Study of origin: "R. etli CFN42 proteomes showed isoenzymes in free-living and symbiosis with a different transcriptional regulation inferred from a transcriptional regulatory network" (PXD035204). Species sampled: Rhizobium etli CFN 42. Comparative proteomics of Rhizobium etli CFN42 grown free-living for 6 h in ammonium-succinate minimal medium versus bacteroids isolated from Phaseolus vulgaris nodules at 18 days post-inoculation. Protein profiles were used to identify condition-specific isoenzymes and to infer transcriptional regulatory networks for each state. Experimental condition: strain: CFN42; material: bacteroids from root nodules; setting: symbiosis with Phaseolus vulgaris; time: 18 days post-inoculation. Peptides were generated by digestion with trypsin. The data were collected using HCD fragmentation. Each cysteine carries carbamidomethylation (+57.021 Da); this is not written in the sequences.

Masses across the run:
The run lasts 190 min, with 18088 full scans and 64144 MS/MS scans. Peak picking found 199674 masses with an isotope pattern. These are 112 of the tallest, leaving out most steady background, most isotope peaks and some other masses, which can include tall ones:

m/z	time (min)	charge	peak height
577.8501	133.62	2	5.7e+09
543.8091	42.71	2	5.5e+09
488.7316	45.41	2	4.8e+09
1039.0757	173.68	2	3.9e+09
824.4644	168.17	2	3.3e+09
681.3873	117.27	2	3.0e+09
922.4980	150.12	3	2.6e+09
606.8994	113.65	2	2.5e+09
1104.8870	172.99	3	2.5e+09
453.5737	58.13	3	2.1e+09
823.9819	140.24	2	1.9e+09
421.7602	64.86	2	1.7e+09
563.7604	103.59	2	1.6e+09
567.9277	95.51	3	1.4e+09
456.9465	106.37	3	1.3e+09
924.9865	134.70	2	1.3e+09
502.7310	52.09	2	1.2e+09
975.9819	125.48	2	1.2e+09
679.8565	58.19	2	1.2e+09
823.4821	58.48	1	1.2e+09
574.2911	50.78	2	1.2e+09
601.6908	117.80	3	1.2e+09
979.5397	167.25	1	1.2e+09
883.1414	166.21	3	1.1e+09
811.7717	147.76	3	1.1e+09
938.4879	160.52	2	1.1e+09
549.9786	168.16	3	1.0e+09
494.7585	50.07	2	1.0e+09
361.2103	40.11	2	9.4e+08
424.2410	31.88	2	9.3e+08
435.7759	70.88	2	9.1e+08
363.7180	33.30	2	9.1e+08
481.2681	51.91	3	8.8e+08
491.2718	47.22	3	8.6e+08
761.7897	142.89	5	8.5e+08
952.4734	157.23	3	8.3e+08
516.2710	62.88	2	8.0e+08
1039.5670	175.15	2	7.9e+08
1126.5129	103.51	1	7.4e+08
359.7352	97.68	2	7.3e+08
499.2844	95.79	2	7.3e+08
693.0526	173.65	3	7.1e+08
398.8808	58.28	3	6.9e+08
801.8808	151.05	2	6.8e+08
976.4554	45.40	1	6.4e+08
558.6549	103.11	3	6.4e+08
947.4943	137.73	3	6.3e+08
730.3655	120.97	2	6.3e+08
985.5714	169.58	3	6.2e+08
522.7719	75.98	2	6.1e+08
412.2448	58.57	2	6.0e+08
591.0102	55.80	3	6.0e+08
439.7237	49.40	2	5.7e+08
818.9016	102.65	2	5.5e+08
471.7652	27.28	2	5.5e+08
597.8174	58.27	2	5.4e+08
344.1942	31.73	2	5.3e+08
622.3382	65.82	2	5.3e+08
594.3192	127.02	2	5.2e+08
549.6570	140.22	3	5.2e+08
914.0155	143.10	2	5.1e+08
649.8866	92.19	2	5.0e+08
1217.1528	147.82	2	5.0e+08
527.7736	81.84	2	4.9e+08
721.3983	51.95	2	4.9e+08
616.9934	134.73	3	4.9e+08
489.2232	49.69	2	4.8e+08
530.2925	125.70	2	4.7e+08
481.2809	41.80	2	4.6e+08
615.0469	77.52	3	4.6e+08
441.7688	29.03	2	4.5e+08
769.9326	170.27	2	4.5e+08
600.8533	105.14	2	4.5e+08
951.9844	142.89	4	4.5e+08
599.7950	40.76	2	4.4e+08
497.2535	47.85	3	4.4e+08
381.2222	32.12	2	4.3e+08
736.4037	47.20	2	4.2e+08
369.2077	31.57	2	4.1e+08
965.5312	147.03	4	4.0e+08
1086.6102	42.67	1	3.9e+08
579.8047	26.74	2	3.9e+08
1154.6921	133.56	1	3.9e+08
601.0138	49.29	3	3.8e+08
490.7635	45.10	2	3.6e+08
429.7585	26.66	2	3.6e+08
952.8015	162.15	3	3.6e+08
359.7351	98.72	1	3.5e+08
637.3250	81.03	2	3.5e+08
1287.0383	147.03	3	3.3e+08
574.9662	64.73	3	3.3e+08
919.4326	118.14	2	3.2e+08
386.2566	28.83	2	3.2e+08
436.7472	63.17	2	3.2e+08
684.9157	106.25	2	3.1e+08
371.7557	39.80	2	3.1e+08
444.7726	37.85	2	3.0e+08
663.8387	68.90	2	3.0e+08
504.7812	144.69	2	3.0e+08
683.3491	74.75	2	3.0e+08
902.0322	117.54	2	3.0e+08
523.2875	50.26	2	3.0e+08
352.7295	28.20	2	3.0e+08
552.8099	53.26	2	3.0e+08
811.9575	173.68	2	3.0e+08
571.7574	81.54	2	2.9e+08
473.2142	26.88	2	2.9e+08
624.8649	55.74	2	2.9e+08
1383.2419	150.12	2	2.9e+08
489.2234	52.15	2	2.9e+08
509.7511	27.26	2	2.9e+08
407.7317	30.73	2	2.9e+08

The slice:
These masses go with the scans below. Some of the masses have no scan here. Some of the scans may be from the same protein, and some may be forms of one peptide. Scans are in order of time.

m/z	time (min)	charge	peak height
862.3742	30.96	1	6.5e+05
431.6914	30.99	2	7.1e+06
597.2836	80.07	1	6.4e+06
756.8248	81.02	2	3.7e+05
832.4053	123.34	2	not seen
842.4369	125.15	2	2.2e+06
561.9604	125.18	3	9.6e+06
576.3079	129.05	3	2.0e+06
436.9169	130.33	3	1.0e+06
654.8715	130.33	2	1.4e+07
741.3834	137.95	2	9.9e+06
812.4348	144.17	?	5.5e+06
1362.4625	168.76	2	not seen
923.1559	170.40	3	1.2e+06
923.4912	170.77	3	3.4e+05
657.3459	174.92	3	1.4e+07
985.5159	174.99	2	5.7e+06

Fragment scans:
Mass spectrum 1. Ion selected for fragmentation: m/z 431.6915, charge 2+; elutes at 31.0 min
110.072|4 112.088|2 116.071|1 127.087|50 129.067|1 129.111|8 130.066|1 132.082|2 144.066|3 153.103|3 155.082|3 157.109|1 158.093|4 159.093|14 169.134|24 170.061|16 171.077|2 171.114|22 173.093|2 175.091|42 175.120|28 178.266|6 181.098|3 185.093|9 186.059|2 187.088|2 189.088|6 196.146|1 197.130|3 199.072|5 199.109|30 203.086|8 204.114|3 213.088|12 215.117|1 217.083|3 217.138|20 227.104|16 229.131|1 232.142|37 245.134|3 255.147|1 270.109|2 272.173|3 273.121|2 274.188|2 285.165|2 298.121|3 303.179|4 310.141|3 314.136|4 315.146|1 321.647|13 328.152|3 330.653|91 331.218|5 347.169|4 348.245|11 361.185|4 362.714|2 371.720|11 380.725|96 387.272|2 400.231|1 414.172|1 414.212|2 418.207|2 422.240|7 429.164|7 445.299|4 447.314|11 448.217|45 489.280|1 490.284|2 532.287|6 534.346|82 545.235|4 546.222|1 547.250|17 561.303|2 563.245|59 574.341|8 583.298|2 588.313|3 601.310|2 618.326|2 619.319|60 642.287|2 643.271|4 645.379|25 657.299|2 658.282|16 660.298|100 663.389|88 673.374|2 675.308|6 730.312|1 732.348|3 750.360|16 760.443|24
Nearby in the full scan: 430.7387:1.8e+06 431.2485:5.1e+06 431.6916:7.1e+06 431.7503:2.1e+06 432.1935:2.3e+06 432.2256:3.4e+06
Possible sequences:
* AMPDTDGR (0.99)
Fragment assignments:
175.12 → y1
232.14 → y2
347.17 → y3
448.22 → y4
563.25 → y5
660.30 → y6
330.65 → y6++
203.09 → b2
157.11 → y1-H2O
158.09 → y1-NH3
215.12 → y2-NH3
545.24 → y5-H2O
546.22 → y5-NH3
273.12 → y5-H2O++
642.29 → y6-H2O
643.27 → y6-NH3
321.65 → y6-H2O++
175.09 → a2
314.14 → int. PDT
429.16 → int. PDTD
112.09 → imm R-NH3

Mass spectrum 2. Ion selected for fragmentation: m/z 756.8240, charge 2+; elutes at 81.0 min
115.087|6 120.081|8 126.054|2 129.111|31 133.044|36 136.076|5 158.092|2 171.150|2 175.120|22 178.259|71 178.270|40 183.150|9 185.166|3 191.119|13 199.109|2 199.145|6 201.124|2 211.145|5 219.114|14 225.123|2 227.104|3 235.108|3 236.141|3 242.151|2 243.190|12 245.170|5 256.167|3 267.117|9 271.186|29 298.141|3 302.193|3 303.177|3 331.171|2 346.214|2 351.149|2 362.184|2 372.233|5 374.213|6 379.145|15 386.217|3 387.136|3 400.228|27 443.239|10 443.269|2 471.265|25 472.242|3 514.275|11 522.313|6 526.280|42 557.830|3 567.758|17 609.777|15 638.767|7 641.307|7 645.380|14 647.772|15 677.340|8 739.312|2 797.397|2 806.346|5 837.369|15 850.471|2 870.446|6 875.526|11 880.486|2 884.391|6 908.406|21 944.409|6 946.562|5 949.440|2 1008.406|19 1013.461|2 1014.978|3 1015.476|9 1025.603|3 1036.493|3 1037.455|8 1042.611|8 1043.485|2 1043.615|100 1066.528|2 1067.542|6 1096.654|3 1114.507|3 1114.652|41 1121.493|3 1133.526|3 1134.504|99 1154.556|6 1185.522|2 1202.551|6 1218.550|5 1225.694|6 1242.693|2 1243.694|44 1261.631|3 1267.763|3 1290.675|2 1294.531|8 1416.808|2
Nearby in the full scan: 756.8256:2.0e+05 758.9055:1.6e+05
Possible sequences:
* AFCPQ(deam)ACYAGGPGR (0.99)
Fragment assignments:
175.12 → y1
386.22 → y4
443.24 → y5
514.28 → y6
677.34 → y7
837.37 → y8
908.41 → y9
1037.46 → y10
1134.50 → y11
567.76 → y11++
1294.53 → y12
647.77 → y12++
219.11 → b2
379.15 → b3
158.09 → y1-NH3
191.12 → a2
351.15 → a3
298.14 → int. PQ(deam)A
387.14 → int. CPQ(deam)
120.08 → imm F
133.04 → imm C(cam)
136.08 → imm Y

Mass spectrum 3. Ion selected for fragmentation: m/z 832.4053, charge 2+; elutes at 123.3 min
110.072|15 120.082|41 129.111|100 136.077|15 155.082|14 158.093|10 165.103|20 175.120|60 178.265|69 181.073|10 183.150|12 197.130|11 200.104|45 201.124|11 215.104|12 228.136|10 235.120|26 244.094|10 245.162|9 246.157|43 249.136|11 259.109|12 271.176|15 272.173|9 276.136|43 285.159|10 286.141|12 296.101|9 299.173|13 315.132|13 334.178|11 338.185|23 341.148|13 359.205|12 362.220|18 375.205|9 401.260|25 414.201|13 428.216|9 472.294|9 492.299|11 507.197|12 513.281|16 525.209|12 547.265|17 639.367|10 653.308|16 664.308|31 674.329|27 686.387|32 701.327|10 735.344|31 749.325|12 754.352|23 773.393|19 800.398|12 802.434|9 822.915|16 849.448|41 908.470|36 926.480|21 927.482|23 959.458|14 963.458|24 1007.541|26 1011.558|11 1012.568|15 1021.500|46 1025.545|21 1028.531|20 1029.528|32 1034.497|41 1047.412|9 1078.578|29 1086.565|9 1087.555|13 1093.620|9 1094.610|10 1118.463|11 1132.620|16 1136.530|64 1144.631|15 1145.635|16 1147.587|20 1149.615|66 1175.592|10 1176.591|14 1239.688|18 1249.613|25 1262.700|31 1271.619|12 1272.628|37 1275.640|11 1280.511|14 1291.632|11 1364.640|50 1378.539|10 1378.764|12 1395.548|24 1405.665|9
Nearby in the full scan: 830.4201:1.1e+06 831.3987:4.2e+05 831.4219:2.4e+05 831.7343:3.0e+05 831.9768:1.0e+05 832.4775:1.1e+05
Possible sequences:
* ETSAQIAYVAEYYR (0.90)
Fragment assignments:
175.12 → y1
338.19 → y2
701.33 → y5
800.40 → y6
963.46 → y7
1147.59 → y9
1275.64 → y10
158.09 → y1-NH3
136.08 → imm Y

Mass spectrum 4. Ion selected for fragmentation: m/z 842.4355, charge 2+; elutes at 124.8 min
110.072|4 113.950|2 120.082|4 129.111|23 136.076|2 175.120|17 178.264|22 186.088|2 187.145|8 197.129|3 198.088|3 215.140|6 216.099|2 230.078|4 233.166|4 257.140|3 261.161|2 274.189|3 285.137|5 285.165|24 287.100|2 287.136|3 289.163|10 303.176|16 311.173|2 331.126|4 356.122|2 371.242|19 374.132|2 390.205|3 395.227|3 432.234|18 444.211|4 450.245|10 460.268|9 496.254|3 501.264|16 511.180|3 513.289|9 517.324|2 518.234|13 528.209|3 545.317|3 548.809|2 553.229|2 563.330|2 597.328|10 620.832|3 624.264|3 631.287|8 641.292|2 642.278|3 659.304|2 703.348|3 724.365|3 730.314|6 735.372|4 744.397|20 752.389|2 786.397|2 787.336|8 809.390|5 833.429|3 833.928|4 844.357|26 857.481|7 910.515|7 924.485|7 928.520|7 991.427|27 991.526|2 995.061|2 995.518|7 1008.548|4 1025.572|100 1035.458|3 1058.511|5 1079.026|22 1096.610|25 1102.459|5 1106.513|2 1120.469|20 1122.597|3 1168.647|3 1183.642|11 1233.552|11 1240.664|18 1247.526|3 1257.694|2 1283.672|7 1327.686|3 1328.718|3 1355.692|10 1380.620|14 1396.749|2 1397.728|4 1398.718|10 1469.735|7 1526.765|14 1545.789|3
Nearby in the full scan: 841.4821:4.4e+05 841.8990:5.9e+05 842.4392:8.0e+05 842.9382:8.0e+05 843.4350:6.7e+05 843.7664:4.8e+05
Possible sequences:
* LTNDGSAPAIFHWVR (0.99)
Fragment assignments:
175.12 → y1
274.19 → y2
460.27 → y3
597.33 → y4
744.40 → y5
857.48 → y6
928.52 → y7
1025.57 → y8
513.29 → y8++
1096.61 → y9
548.81 → y9++
1183.64 → y10
1240.66 → y11
620.83 → y11++
1355.69 → y12
1469.74 → y13
735.37 → y13++
215.14 → b2
444.21 → b4
659.30 → b7
1008.55 → y8-NH3
197.13 → b2-H2O
311.17 → b3-H2O
641.29 → b7-H2O
642.28 → b7-NH3
809.39 → b9-H2O
187.15 → a2
833.43 → precursor-H2O++
833.93 → precursor-NH3++
198.09 → int. GSA-H2O
216.10 → int. GSA
287.10 → int. NDG
331.13 → int. TND
374.13 → int. NDGS
752.39 → int. PAIFHW
110.07 → imm H
120.08 → imm F

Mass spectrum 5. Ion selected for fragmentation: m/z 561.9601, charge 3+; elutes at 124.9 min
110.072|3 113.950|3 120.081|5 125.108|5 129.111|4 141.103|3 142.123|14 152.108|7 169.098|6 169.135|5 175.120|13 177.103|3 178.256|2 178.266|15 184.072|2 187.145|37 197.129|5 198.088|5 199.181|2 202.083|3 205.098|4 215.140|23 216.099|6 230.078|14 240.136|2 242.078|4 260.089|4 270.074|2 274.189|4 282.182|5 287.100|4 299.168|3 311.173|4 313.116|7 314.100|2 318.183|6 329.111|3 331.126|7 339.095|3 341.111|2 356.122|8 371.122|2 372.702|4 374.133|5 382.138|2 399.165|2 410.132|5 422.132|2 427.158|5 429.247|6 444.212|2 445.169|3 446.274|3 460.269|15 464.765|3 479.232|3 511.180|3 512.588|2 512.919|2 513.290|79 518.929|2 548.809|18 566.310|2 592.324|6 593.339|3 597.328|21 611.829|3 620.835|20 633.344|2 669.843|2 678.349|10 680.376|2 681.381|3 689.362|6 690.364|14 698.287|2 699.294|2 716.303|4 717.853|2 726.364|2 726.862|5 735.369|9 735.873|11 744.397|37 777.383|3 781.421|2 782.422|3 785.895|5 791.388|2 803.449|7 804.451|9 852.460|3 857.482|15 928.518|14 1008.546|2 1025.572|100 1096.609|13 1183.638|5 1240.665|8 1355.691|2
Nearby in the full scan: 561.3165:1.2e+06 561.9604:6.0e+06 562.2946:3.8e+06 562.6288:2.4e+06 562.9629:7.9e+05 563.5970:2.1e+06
Same neutral mass as scan 4, at another charge and at about the same time. Recurring here: scan 4's y8++, y9, y9++, y10, y11, y11++, y12 and y13++.
Possible sequences:
* LTNDGSAPAIFHWVR (0.99)
Fragment assignments:
175.12 → y1
274.19 → y2
460.27 → y3
597.33 → y4
299.17 → y4++
744.40 → y5
372.70 → y5++
857.48 → y6
429.25 → y6++
928.52 → y7
464.77 → y7++
1025.57 → y8
513.29 → y8++
1096.61 → y9
548.81 → y9++
1183.64 → y10
592.32 → y10++
1240.67 → y11
620.84 → y11++
1355.69 → y12
678.35 → y12++
735.37 → y13++
785.90 → y14++
215.14 → b2
444.21 → b4
1008.55 → y8-NH3
611.83 → y11-H2O++
669.84 → y12-NH3++
726.36 → y13-H2O++
726.86 → y13-NH3++
777.38 → y14-NH3++
197.13 → b2-H2O
311.17 → b3-H2O
187.15 → a2
141.10 → int. AP-CO
169.10 → int. AP
198.09 → int. TN-H2O
202.08 → int. ND-CO
216.10 → int. TN
230.08 → int. ND
240.14 → int. APA
242.08 → int. DGS-H2O
260.09 → int. DGS
282.18 → int. PAI
287.10 → int. NDG
313.12 → int. TND-H2O
331.13 → int. TND
374.13 → int. NDGS
566.31 → int. PAIFH
110.07 → imm H
120.08 → imm F
735.87 → y13++ iso1

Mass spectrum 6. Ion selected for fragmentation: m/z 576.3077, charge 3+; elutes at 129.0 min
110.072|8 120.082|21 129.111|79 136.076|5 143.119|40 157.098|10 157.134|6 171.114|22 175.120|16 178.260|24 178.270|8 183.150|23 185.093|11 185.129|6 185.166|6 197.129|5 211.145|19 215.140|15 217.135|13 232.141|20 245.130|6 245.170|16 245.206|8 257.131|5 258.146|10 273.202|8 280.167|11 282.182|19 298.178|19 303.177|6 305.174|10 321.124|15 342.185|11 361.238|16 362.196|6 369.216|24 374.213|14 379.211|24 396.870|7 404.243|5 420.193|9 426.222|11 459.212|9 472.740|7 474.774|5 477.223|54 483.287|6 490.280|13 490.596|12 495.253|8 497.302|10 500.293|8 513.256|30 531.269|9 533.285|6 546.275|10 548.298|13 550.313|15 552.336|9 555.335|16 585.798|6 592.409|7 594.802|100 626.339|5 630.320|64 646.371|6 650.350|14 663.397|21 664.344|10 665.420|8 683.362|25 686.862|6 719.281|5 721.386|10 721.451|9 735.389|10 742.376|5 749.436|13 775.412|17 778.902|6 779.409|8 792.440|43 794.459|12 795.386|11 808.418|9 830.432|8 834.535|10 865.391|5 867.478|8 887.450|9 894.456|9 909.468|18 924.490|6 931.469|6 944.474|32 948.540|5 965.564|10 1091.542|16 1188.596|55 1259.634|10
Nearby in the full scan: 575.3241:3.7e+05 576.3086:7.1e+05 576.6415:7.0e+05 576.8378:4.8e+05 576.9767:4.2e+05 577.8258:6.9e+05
Possible sequences:
* AVSPIAPFGGFGLSGHGR (0.99)
Fragment assignments:
175.12 → y1
232.14 → y2
426.22 → y4
513.26 → y5
257.13 → y5++
626.34 → y6
683.36 → y7
342.19 → y7++
830.43 → y8
887.45 → y9
944.47 → y10
472.74 → y10++
1091.54 → y11
546.28 → y11++
1188.60 → y12
594.80 → y12++
1259.63 → y13
630.32 → y13++
686.86 → y14++
735.39 → y15++
490.60 → y15+++
778.90 → y16++
171.11 → b2
258.15 → b3
585.80 → y12-H2O++
143.12 → a2
280.17 → int. SPI-H2O
282.18 → int. PIA
298.18 → int. SPI
369.22 → int. SPIA
110.07 → imm H
120.08 → imm F
779.41 → y16++ iso1

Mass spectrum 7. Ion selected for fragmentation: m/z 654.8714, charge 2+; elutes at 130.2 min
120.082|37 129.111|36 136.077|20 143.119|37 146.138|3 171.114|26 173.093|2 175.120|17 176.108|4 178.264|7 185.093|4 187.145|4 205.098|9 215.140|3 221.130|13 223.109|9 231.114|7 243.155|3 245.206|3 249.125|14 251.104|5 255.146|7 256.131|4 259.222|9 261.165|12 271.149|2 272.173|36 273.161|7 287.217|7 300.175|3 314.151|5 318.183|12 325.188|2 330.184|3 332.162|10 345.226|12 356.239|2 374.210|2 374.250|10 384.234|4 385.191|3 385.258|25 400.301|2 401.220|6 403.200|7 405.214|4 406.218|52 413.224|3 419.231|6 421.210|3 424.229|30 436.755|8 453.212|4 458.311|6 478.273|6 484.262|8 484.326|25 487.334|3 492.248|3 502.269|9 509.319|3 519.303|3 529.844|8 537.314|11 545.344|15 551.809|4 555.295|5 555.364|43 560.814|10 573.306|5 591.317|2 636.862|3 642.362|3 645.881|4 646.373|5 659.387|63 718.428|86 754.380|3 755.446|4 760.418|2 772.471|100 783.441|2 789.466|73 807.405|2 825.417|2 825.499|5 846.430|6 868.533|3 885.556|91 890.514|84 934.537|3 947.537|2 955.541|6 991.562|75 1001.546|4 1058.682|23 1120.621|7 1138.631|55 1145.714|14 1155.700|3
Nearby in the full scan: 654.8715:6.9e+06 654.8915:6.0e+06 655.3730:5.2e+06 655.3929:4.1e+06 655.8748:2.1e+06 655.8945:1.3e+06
Possible sequences:
* AVFTTAYAVIPR (0.99)
Fragment assignments:
175.12 → y1
272.17 → y2
385.26 → y3
484.33 → y4
555.36 → y5
718.43 → y6
789.47 → y7
890.51 → y8
991.56 → y9
1138.63 → y10
171.11 → b2
318.18 → b3
419.23 → b4
591.32 → b6
754.38 → b7
825.42 → b8
255.15 → y2-NH3
436.76 → y8-H2O++
1120.62 → y10-H2O
560.81 → y10-H2O++
300.18 → b3-H2O
401.22 → b4-H2O
502.27 → b5-H2O
573.31 → b6-H2O
807.41 → b8-H2O
143.12 → a2
173.09 → int. TA
221.13 → int. FT-CO
231.11 → int. FT-H2O
249.13 → int. FT
405.21 → int. AYAV
421.21 → int. FTTA
120.08 → imm F
136.08 → imm Y

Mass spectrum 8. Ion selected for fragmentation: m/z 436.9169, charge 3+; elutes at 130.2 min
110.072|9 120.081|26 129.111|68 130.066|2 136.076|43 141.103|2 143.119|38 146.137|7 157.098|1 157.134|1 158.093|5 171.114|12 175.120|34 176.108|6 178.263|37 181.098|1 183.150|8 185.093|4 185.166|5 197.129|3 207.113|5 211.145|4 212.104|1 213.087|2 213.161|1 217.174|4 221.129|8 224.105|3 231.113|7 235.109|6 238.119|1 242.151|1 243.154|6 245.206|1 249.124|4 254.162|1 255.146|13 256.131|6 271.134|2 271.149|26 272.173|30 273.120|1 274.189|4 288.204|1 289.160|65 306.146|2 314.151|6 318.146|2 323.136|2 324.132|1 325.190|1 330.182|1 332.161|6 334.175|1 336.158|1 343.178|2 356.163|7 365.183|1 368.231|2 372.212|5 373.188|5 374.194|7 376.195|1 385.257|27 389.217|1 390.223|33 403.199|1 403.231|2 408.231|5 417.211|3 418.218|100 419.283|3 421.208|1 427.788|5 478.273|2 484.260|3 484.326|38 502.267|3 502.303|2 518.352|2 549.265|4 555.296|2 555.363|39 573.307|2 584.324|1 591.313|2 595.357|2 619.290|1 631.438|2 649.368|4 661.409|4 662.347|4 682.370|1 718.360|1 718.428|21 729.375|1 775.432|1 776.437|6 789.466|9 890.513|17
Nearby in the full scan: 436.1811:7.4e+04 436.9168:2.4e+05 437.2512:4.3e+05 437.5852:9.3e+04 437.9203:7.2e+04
Same neutral mass as scan 7, at another charge and at about the same time. Recurring here: that scan's y1, y2, y3, y4, y5, y6, y7 and y8.
Possible sequences:
* AVFTTAYAVIPR (0.99)
Fragment assignments:
175.12 → y1
272.17 → y2
385.26 → y3
484.33 → y4
555.36 → y5
718.43 → y6
789.47 → y7
890.51 → y8
171.11 → b2
591.31 → b6
158.09 → y1-NH3
254.16 → y2-H2O
255.15 → y2-NH3
368.23 → y3-NH3
502.27 → b5-H2O
573.31 → b6-H2O
143.12 → a2
306.15 → int. AYA
318.15 → int. TAY-H2O
334.18 → int. YAV
336.16 → int. TAY
421.21 → int. FTTA
120.08 → imm F
136.08 → imm Y

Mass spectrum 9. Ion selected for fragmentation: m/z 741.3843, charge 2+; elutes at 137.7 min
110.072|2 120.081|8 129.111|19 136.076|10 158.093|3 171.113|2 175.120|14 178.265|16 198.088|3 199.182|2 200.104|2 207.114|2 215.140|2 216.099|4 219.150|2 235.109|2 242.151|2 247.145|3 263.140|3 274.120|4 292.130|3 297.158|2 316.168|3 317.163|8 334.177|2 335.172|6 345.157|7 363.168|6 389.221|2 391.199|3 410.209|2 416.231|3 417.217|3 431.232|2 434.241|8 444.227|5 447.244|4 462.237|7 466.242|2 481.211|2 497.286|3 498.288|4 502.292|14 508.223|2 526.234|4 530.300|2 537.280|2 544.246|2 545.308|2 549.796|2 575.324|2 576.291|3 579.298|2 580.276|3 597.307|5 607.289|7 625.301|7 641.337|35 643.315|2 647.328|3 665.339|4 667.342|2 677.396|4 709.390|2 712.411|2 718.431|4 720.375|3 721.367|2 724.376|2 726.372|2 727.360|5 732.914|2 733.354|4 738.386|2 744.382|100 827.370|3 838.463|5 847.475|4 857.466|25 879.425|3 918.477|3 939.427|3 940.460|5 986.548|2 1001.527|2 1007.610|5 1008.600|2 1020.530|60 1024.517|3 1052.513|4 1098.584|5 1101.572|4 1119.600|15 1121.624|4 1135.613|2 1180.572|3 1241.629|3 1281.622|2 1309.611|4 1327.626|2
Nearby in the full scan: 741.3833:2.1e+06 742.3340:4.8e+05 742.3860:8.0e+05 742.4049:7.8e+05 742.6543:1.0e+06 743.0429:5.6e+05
Possible sequences:
* AGSFVYIPAGSAWR (0.99)
Fragment assignments:
175.12 → y1
576.29 → y5
647.33 → y6
744.38 → y7
857.47 → y8
1020.53 → y9
1119.60 → y10
216.10 → b3
363.17 → b4
462.24 → b5
625.30 → b6
738.39 → b7
158.09 → y1-NH3
726.37 → y7-H2O
727.36 → y7-NH3
198.09 → b3-H2O
345.16 → b4-H2O
444.23 → b5-H2O
607.29 → b6-H2O
720.38 → b7-H2O
335.17 → a4
434.24 → a5
597.31 → a6
207.11 → int. SF-CO
219.15 → int. FV-CO
235.11 → int. SF
247.15 → int. FV
263.14 → int. VY
274.12 → int. GSF-H2O
292.13 → int. GSF
316.17 → int. SFV-H2O
334.18 → int. SFV
391.20 → int. GSFV
410.21 → int. FVY
120.08 → imm F
136.08 → imm Y

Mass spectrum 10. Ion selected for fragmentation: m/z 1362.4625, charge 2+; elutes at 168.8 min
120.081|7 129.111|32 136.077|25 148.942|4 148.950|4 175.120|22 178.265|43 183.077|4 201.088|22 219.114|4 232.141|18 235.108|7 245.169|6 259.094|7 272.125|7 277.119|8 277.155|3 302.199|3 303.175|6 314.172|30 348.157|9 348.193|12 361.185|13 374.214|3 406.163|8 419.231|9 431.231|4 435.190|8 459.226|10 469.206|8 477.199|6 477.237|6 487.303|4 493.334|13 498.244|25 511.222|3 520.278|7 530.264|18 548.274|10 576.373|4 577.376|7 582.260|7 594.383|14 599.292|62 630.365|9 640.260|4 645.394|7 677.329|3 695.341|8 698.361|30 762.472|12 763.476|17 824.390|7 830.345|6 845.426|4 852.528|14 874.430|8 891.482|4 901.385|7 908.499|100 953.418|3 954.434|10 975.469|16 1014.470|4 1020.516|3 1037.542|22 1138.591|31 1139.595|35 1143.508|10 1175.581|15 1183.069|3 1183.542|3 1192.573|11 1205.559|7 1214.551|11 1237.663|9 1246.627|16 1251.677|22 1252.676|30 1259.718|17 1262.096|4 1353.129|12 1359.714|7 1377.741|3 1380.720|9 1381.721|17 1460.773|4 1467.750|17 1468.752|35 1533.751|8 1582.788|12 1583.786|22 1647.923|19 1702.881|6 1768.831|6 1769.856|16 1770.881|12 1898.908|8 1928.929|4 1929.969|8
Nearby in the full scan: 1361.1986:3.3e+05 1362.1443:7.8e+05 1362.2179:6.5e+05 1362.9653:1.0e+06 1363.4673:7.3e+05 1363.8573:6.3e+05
Possible sequences: no peptide assigned

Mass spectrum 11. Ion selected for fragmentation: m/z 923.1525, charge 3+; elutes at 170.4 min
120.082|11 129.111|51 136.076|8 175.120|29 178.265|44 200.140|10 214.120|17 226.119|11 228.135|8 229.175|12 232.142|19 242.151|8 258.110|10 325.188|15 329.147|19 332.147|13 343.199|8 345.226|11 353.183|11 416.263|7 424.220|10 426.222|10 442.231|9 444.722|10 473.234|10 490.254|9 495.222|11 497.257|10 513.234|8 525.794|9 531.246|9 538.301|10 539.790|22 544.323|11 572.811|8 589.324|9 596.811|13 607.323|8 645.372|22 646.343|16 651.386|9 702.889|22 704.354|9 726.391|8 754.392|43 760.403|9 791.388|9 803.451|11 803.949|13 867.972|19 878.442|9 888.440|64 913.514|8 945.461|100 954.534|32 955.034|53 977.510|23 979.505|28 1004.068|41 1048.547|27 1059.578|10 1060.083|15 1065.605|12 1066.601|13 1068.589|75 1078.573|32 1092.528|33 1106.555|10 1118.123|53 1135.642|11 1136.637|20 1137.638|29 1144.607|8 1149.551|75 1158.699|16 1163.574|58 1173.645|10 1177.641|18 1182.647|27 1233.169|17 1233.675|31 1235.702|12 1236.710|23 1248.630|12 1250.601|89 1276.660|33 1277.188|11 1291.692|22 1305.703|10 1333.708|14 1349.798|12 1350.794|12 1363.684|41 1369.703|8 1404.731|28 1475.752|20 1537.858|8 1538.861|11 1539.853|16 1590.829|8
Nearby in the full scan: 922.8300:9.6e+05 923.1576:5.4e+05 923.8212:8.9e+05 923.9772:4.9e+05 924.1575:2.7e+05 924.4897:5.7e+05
Possible sequences:
* LVHEAGFPAGVVNIITGFGPSCGAALGR (0.99)
Fragment assignments:
175.12 → y1
232.14 → y2
345.23 → y3
416.26 → y4
544.32 → y6
704.35 → y7
791.39 → y8
888.44 → y9
444.72 → y9++
945.46 → y10
473.23 → y10++
1092.53 → y11
1149.55 → y12
1250.60 → y13
1363.68 → y14
607.32 → b6
754.39 → b7
426.22 → b8++
979.51 → b10
490.25 → b10++
1078.57 → b11
539.79 → b11++
1177.64 → b12
589.32 → b12++
1291.69 → b13
646.34 → b13++
702.89 → b14++
226.12 → int. PAG
228.14 → int. AGV
242.15 → int. ALG
258.11 → int. EAG
325.19 → int. PAGV
538.30 → int. PAGVVN
120.08 → imm F

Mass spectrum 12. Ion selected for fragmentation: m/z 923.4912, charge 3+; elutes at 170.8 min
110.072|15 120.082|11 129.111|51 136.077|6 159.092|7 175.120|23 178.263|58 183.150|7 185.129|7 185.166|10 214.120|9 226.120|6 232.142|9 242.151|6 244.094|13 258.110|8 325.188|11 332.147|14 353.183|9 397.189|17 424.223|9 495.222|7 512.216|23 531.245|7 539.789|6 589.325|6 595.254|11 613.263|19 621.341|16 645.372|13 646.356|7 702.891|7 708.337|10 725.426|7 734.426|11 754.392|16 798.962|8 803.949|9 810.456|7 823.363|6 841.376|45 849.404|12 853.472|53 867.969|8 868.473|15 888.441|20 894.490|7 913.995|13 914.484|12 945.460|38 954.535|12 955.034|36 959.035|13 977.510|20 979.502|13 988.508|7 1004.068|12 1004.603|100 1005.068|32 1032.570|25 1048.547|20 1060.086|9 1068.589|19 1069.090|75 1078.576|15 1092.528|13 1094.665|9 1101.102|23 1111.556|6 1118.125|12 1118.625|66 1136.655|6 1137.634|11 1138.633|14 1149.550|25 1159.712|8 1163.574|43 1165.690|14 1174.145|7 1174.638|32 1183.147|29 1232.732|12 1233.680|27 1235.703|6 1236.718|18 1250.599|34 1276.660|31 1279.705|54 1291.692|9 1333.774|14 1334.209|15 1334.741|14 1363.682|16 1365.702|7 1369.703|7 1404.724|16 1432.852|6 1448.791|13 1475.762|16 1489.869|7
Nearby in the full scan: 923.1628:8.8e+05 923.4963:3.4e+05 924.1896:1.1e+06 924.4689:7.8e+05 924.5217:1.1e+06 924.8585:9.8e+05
Possible sequences:
* LVHEAGFPAGVVNIITGFGPSCGAALGR at M+1 (0.90)
Fragment assignments:
175.12 → y1
232.14 → y2
888.44 → y9
945.46 → y10
1092.53 → y11
1149.55 → y12
1250.60 → y13
1363.68 → y14
754.39 → b7
979.50 → b10
1078.58 → b11
539.79 → b11++
589.33 → b12++
1291.69 → b13
702.89 → b14++
914.48 → y19-H2O++
185.17 → a2
110.07 → imm H
120.08 → imm F

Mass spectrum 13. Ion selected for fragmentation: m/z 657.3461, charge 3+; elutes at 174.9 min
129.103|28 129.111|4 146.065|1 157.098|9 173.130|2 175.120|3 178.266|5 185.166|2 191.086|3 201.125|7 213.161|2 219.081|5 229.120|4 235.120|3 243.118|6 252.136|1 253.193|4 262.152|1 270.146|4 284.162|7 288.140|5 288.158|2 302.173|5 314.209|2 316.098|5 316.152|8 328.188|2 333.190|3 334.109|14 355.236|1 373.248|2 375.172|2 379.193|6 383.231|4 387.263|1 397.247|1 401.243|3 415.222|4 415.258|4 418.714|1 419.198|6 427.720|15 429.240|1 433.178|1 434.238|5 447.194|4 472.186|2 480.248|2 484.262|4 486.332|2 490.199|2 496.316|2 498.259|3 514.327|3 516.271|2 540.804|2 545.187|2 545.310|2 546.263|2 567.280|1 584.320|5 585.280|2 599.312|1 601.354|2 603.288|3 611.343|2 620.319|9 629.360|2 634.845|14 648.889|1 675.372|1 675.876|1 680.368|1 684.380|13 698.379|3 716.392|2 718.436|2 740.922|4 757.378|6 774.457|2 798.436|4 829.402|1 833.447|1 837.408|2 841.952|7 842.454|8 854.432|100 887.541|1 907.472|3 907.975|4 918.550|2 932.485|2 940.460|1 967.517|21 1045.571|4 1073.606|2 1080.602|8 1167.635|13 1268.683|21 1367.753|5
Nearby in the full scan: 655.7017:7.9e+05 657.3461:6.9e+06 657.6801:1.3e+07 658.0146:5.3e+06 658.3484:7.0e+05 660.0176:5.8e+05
Possible sequences:
* GVMSDIVTSLLPHWTGTR (0.99)
Fragment assignments:
175.12 → y1
333.19 → y3
434.24 → y4
620.32 → y5
757.38 → y6
379.19 → y6++
854.43 → y7
427.72 → y7++
967.52 → y8
484.26 → y8++
1080.60 → y9
540.80 → y9++
1167.64 → y10
584.32 → y10++
1268.68 → y11
634.85 → y11++
1367.75 → y12
684.38 → y12++
740.92 → y13++
798.44 → y14++
841.95 → y15++
907.47 → y16++
157.10 → b2
288.14 → b3
375.17 → b4
490.20 → b5
603.29 → b6
837.41 → y7-NH3
418.71 → y7-H2O++
675.37 → y12-H2O++
472.19 → b5-H2O
129.10 → a2
173.13 → int. VT-CO
185.17 → int. IV-CO
191.09 → int. MS-CO
201.13 → int. VT
213.16 → int. IV
219.08 → int. MS
229.12 → int. DI
235.12 → int. PH
270.15 → int. VTS-H2O
284.16 → int. TSL-H2O
288.16 → int. VTS
302.17 → int. TSL
314.21 → int. IVT
316.10 → int. MSD-H2O
316.15 → int. SDI
328.19 → int. DIV
334.11 → int. MSD
401.24 → int. IVTS
415.22 → int. SDIV
415.26 → int. TSLL
429.24 → int. DIVT
433.18 → int. VMSD
447.19 → int. MSDI
675.88 → y12-H2O++ iso1
842.45 → y15++ iso1
907.98 → y16++ iso1

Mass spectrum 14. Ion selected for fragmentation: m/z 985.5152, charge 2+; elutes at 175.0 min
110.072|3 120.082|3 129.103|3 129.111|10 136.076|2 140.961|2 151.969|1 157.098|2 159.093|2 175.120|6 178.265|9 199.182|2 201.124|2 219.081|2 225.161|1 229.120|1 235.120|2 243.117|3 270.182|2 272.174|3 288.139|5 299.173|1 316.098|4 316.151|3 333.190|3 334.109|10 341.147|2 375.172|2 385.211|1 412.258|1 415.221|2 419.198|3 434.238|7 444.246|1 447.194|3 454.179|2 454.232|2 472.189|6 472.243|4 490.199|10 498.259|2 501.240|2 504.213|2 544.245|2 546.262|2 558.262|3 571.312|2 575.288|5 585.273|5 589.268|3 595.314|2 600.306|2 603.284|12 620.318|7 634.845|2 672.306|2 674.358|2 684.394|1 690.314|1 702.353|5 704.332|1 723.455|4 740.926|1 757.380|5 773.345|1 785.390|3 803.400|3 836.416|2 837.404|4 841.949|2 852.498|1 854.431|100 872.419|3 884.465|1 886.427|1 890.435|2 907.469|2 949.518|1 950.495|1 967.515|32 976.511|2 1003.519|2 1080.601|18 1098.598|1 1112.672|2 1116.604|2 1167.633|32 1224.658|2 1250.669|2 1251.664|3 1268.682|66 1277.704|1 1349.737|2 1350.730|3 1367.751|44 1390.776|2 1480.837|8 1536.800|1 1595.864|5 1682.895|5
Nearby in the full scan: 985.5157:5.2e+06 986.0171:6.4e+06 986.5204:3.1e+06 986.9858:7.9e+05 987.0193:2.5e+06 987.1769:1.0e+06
The same neutral mass as scan 13, at another charge and at about the same time. Recurring here: that scan's y9, y10, y11, y11++, y12, y13++, y15++ and y16++.
Possible sequences:
* GVMSDIVTSLLPHWTGTR (0.99)
Fragment assignments:
175.12 → y1
333.19 → y3
434.24 → y4
620.32 → y5
757.38 → y6
854.43 → y7
967.52 → y8
1080.60 → y9
1167.63 → y10
1268.68 → y11
634.85 → y11++
1367.75 → y12
1480.84 → y13
740.93 → y13++
1595.86 → y14
1682.90 → y15
841.95 → y15++
907.47 → y16++
157.10 → b2
288.14 → b3
375.17 → b4
490.20 → b5
603.28 → b6
702.35 → b7
803.40 → b8
890.44 → b9
1003.52 → b10
1116.60 → b11
1536.80 → b14
836.42 → y7-H2O
837.40 → y7-NH3
950.50 → y8-NH3
1250.67 → y11-H2O
1251.66 → y11-NH3
1349.74 → y12-H2O
472.19 → b5-H2O
585.27 → b6-H2O
785.39 → b8-H2O
872.42 → b9-H2O
1098.60 → b11-H2O
129.10 → a2
575.29 → a6
674.36 → a7
976.51 → precursor-H2O++
201.12 → int. VT
219.08 → int. MS
229.12 → int. DI
235.12 → int. PH
316.10 → int. MSD-H2O
316.15 → int. SDI
334.11 → int. MSD
415.22 → int. SDIV
447.19 → int. MSDI
110.07 → imm H
159.09 → imm W

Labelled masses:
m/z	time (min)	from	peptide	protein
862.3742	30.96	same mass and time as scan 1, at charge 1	AMPDTDGR	Hypothetical conserved protein (Q2K0Y5)
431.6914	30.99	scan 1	AMPDTDGR	Hypothetical conserved protein (Q2K0Y5)
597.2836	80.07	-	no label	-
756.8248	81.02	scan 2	AFCPQ(deam)ACYAGGPGR	Hypothetical conserved protein (Q2K0Y5)
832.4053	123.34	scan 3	ETSAQIAYVAEYYR	dhaS
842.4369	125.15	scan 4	LTNDGSAPAIFHWVR	Hypothetical conserved protein (Q2K0Y5)
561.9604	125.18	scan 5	LTNDGSAPAIFHWVR	Hypothetical conserved protein (Q2K0Y5)
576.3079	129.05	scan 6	AVSPIAPFGGFGLSGHGR	dhaS
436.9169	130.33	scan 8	AVFTTAYAVIPR	Hypothetical conserved protein (Q2K0Y5)
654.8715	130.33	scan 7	AVFTTAYAVIPR	Hypothetical conserved protein (Q2K0Y5)
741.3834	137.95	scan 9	AGSFVYIPAGSAWR	Hypothetical conserved protein (Q2K0Y5)
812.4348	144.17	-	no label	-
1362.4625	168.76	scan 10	no label	-
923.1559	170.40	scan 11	LVHEAGFPAGVVNIITGFGPSCGAALGR	dhaS
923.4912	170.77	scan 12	LVHEAGFPAGVVNIITGFGPSCGAALGR at M+1	dhaS
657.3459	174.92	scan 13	GVMSDIVTSLLPHWTGTR	Hypothetical conserved protein (Q2K0Y5)
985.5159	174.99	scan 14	GVMSDIVTSLLPHWTGTR	Hypothetical conserved protein (Q2K0Y5)

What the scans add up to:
- Scans 1, 2, 4, 5, 7, 8, 9, 13 and 14: 6 peptides of Hypothetical conserved protein (RHE_PE00346, Q2K0Y5). These scans cover residues 24-53, 114-142, 168-175 and 244-257 of its 273 residues.
- Scans 3, 6, 11 and 12: 3 peptides of Aldehyde dehydrogenase protein (dhaS, Q2K173). These scans cover residues 97-110, 188-215 and 438-455 of its 487 residues.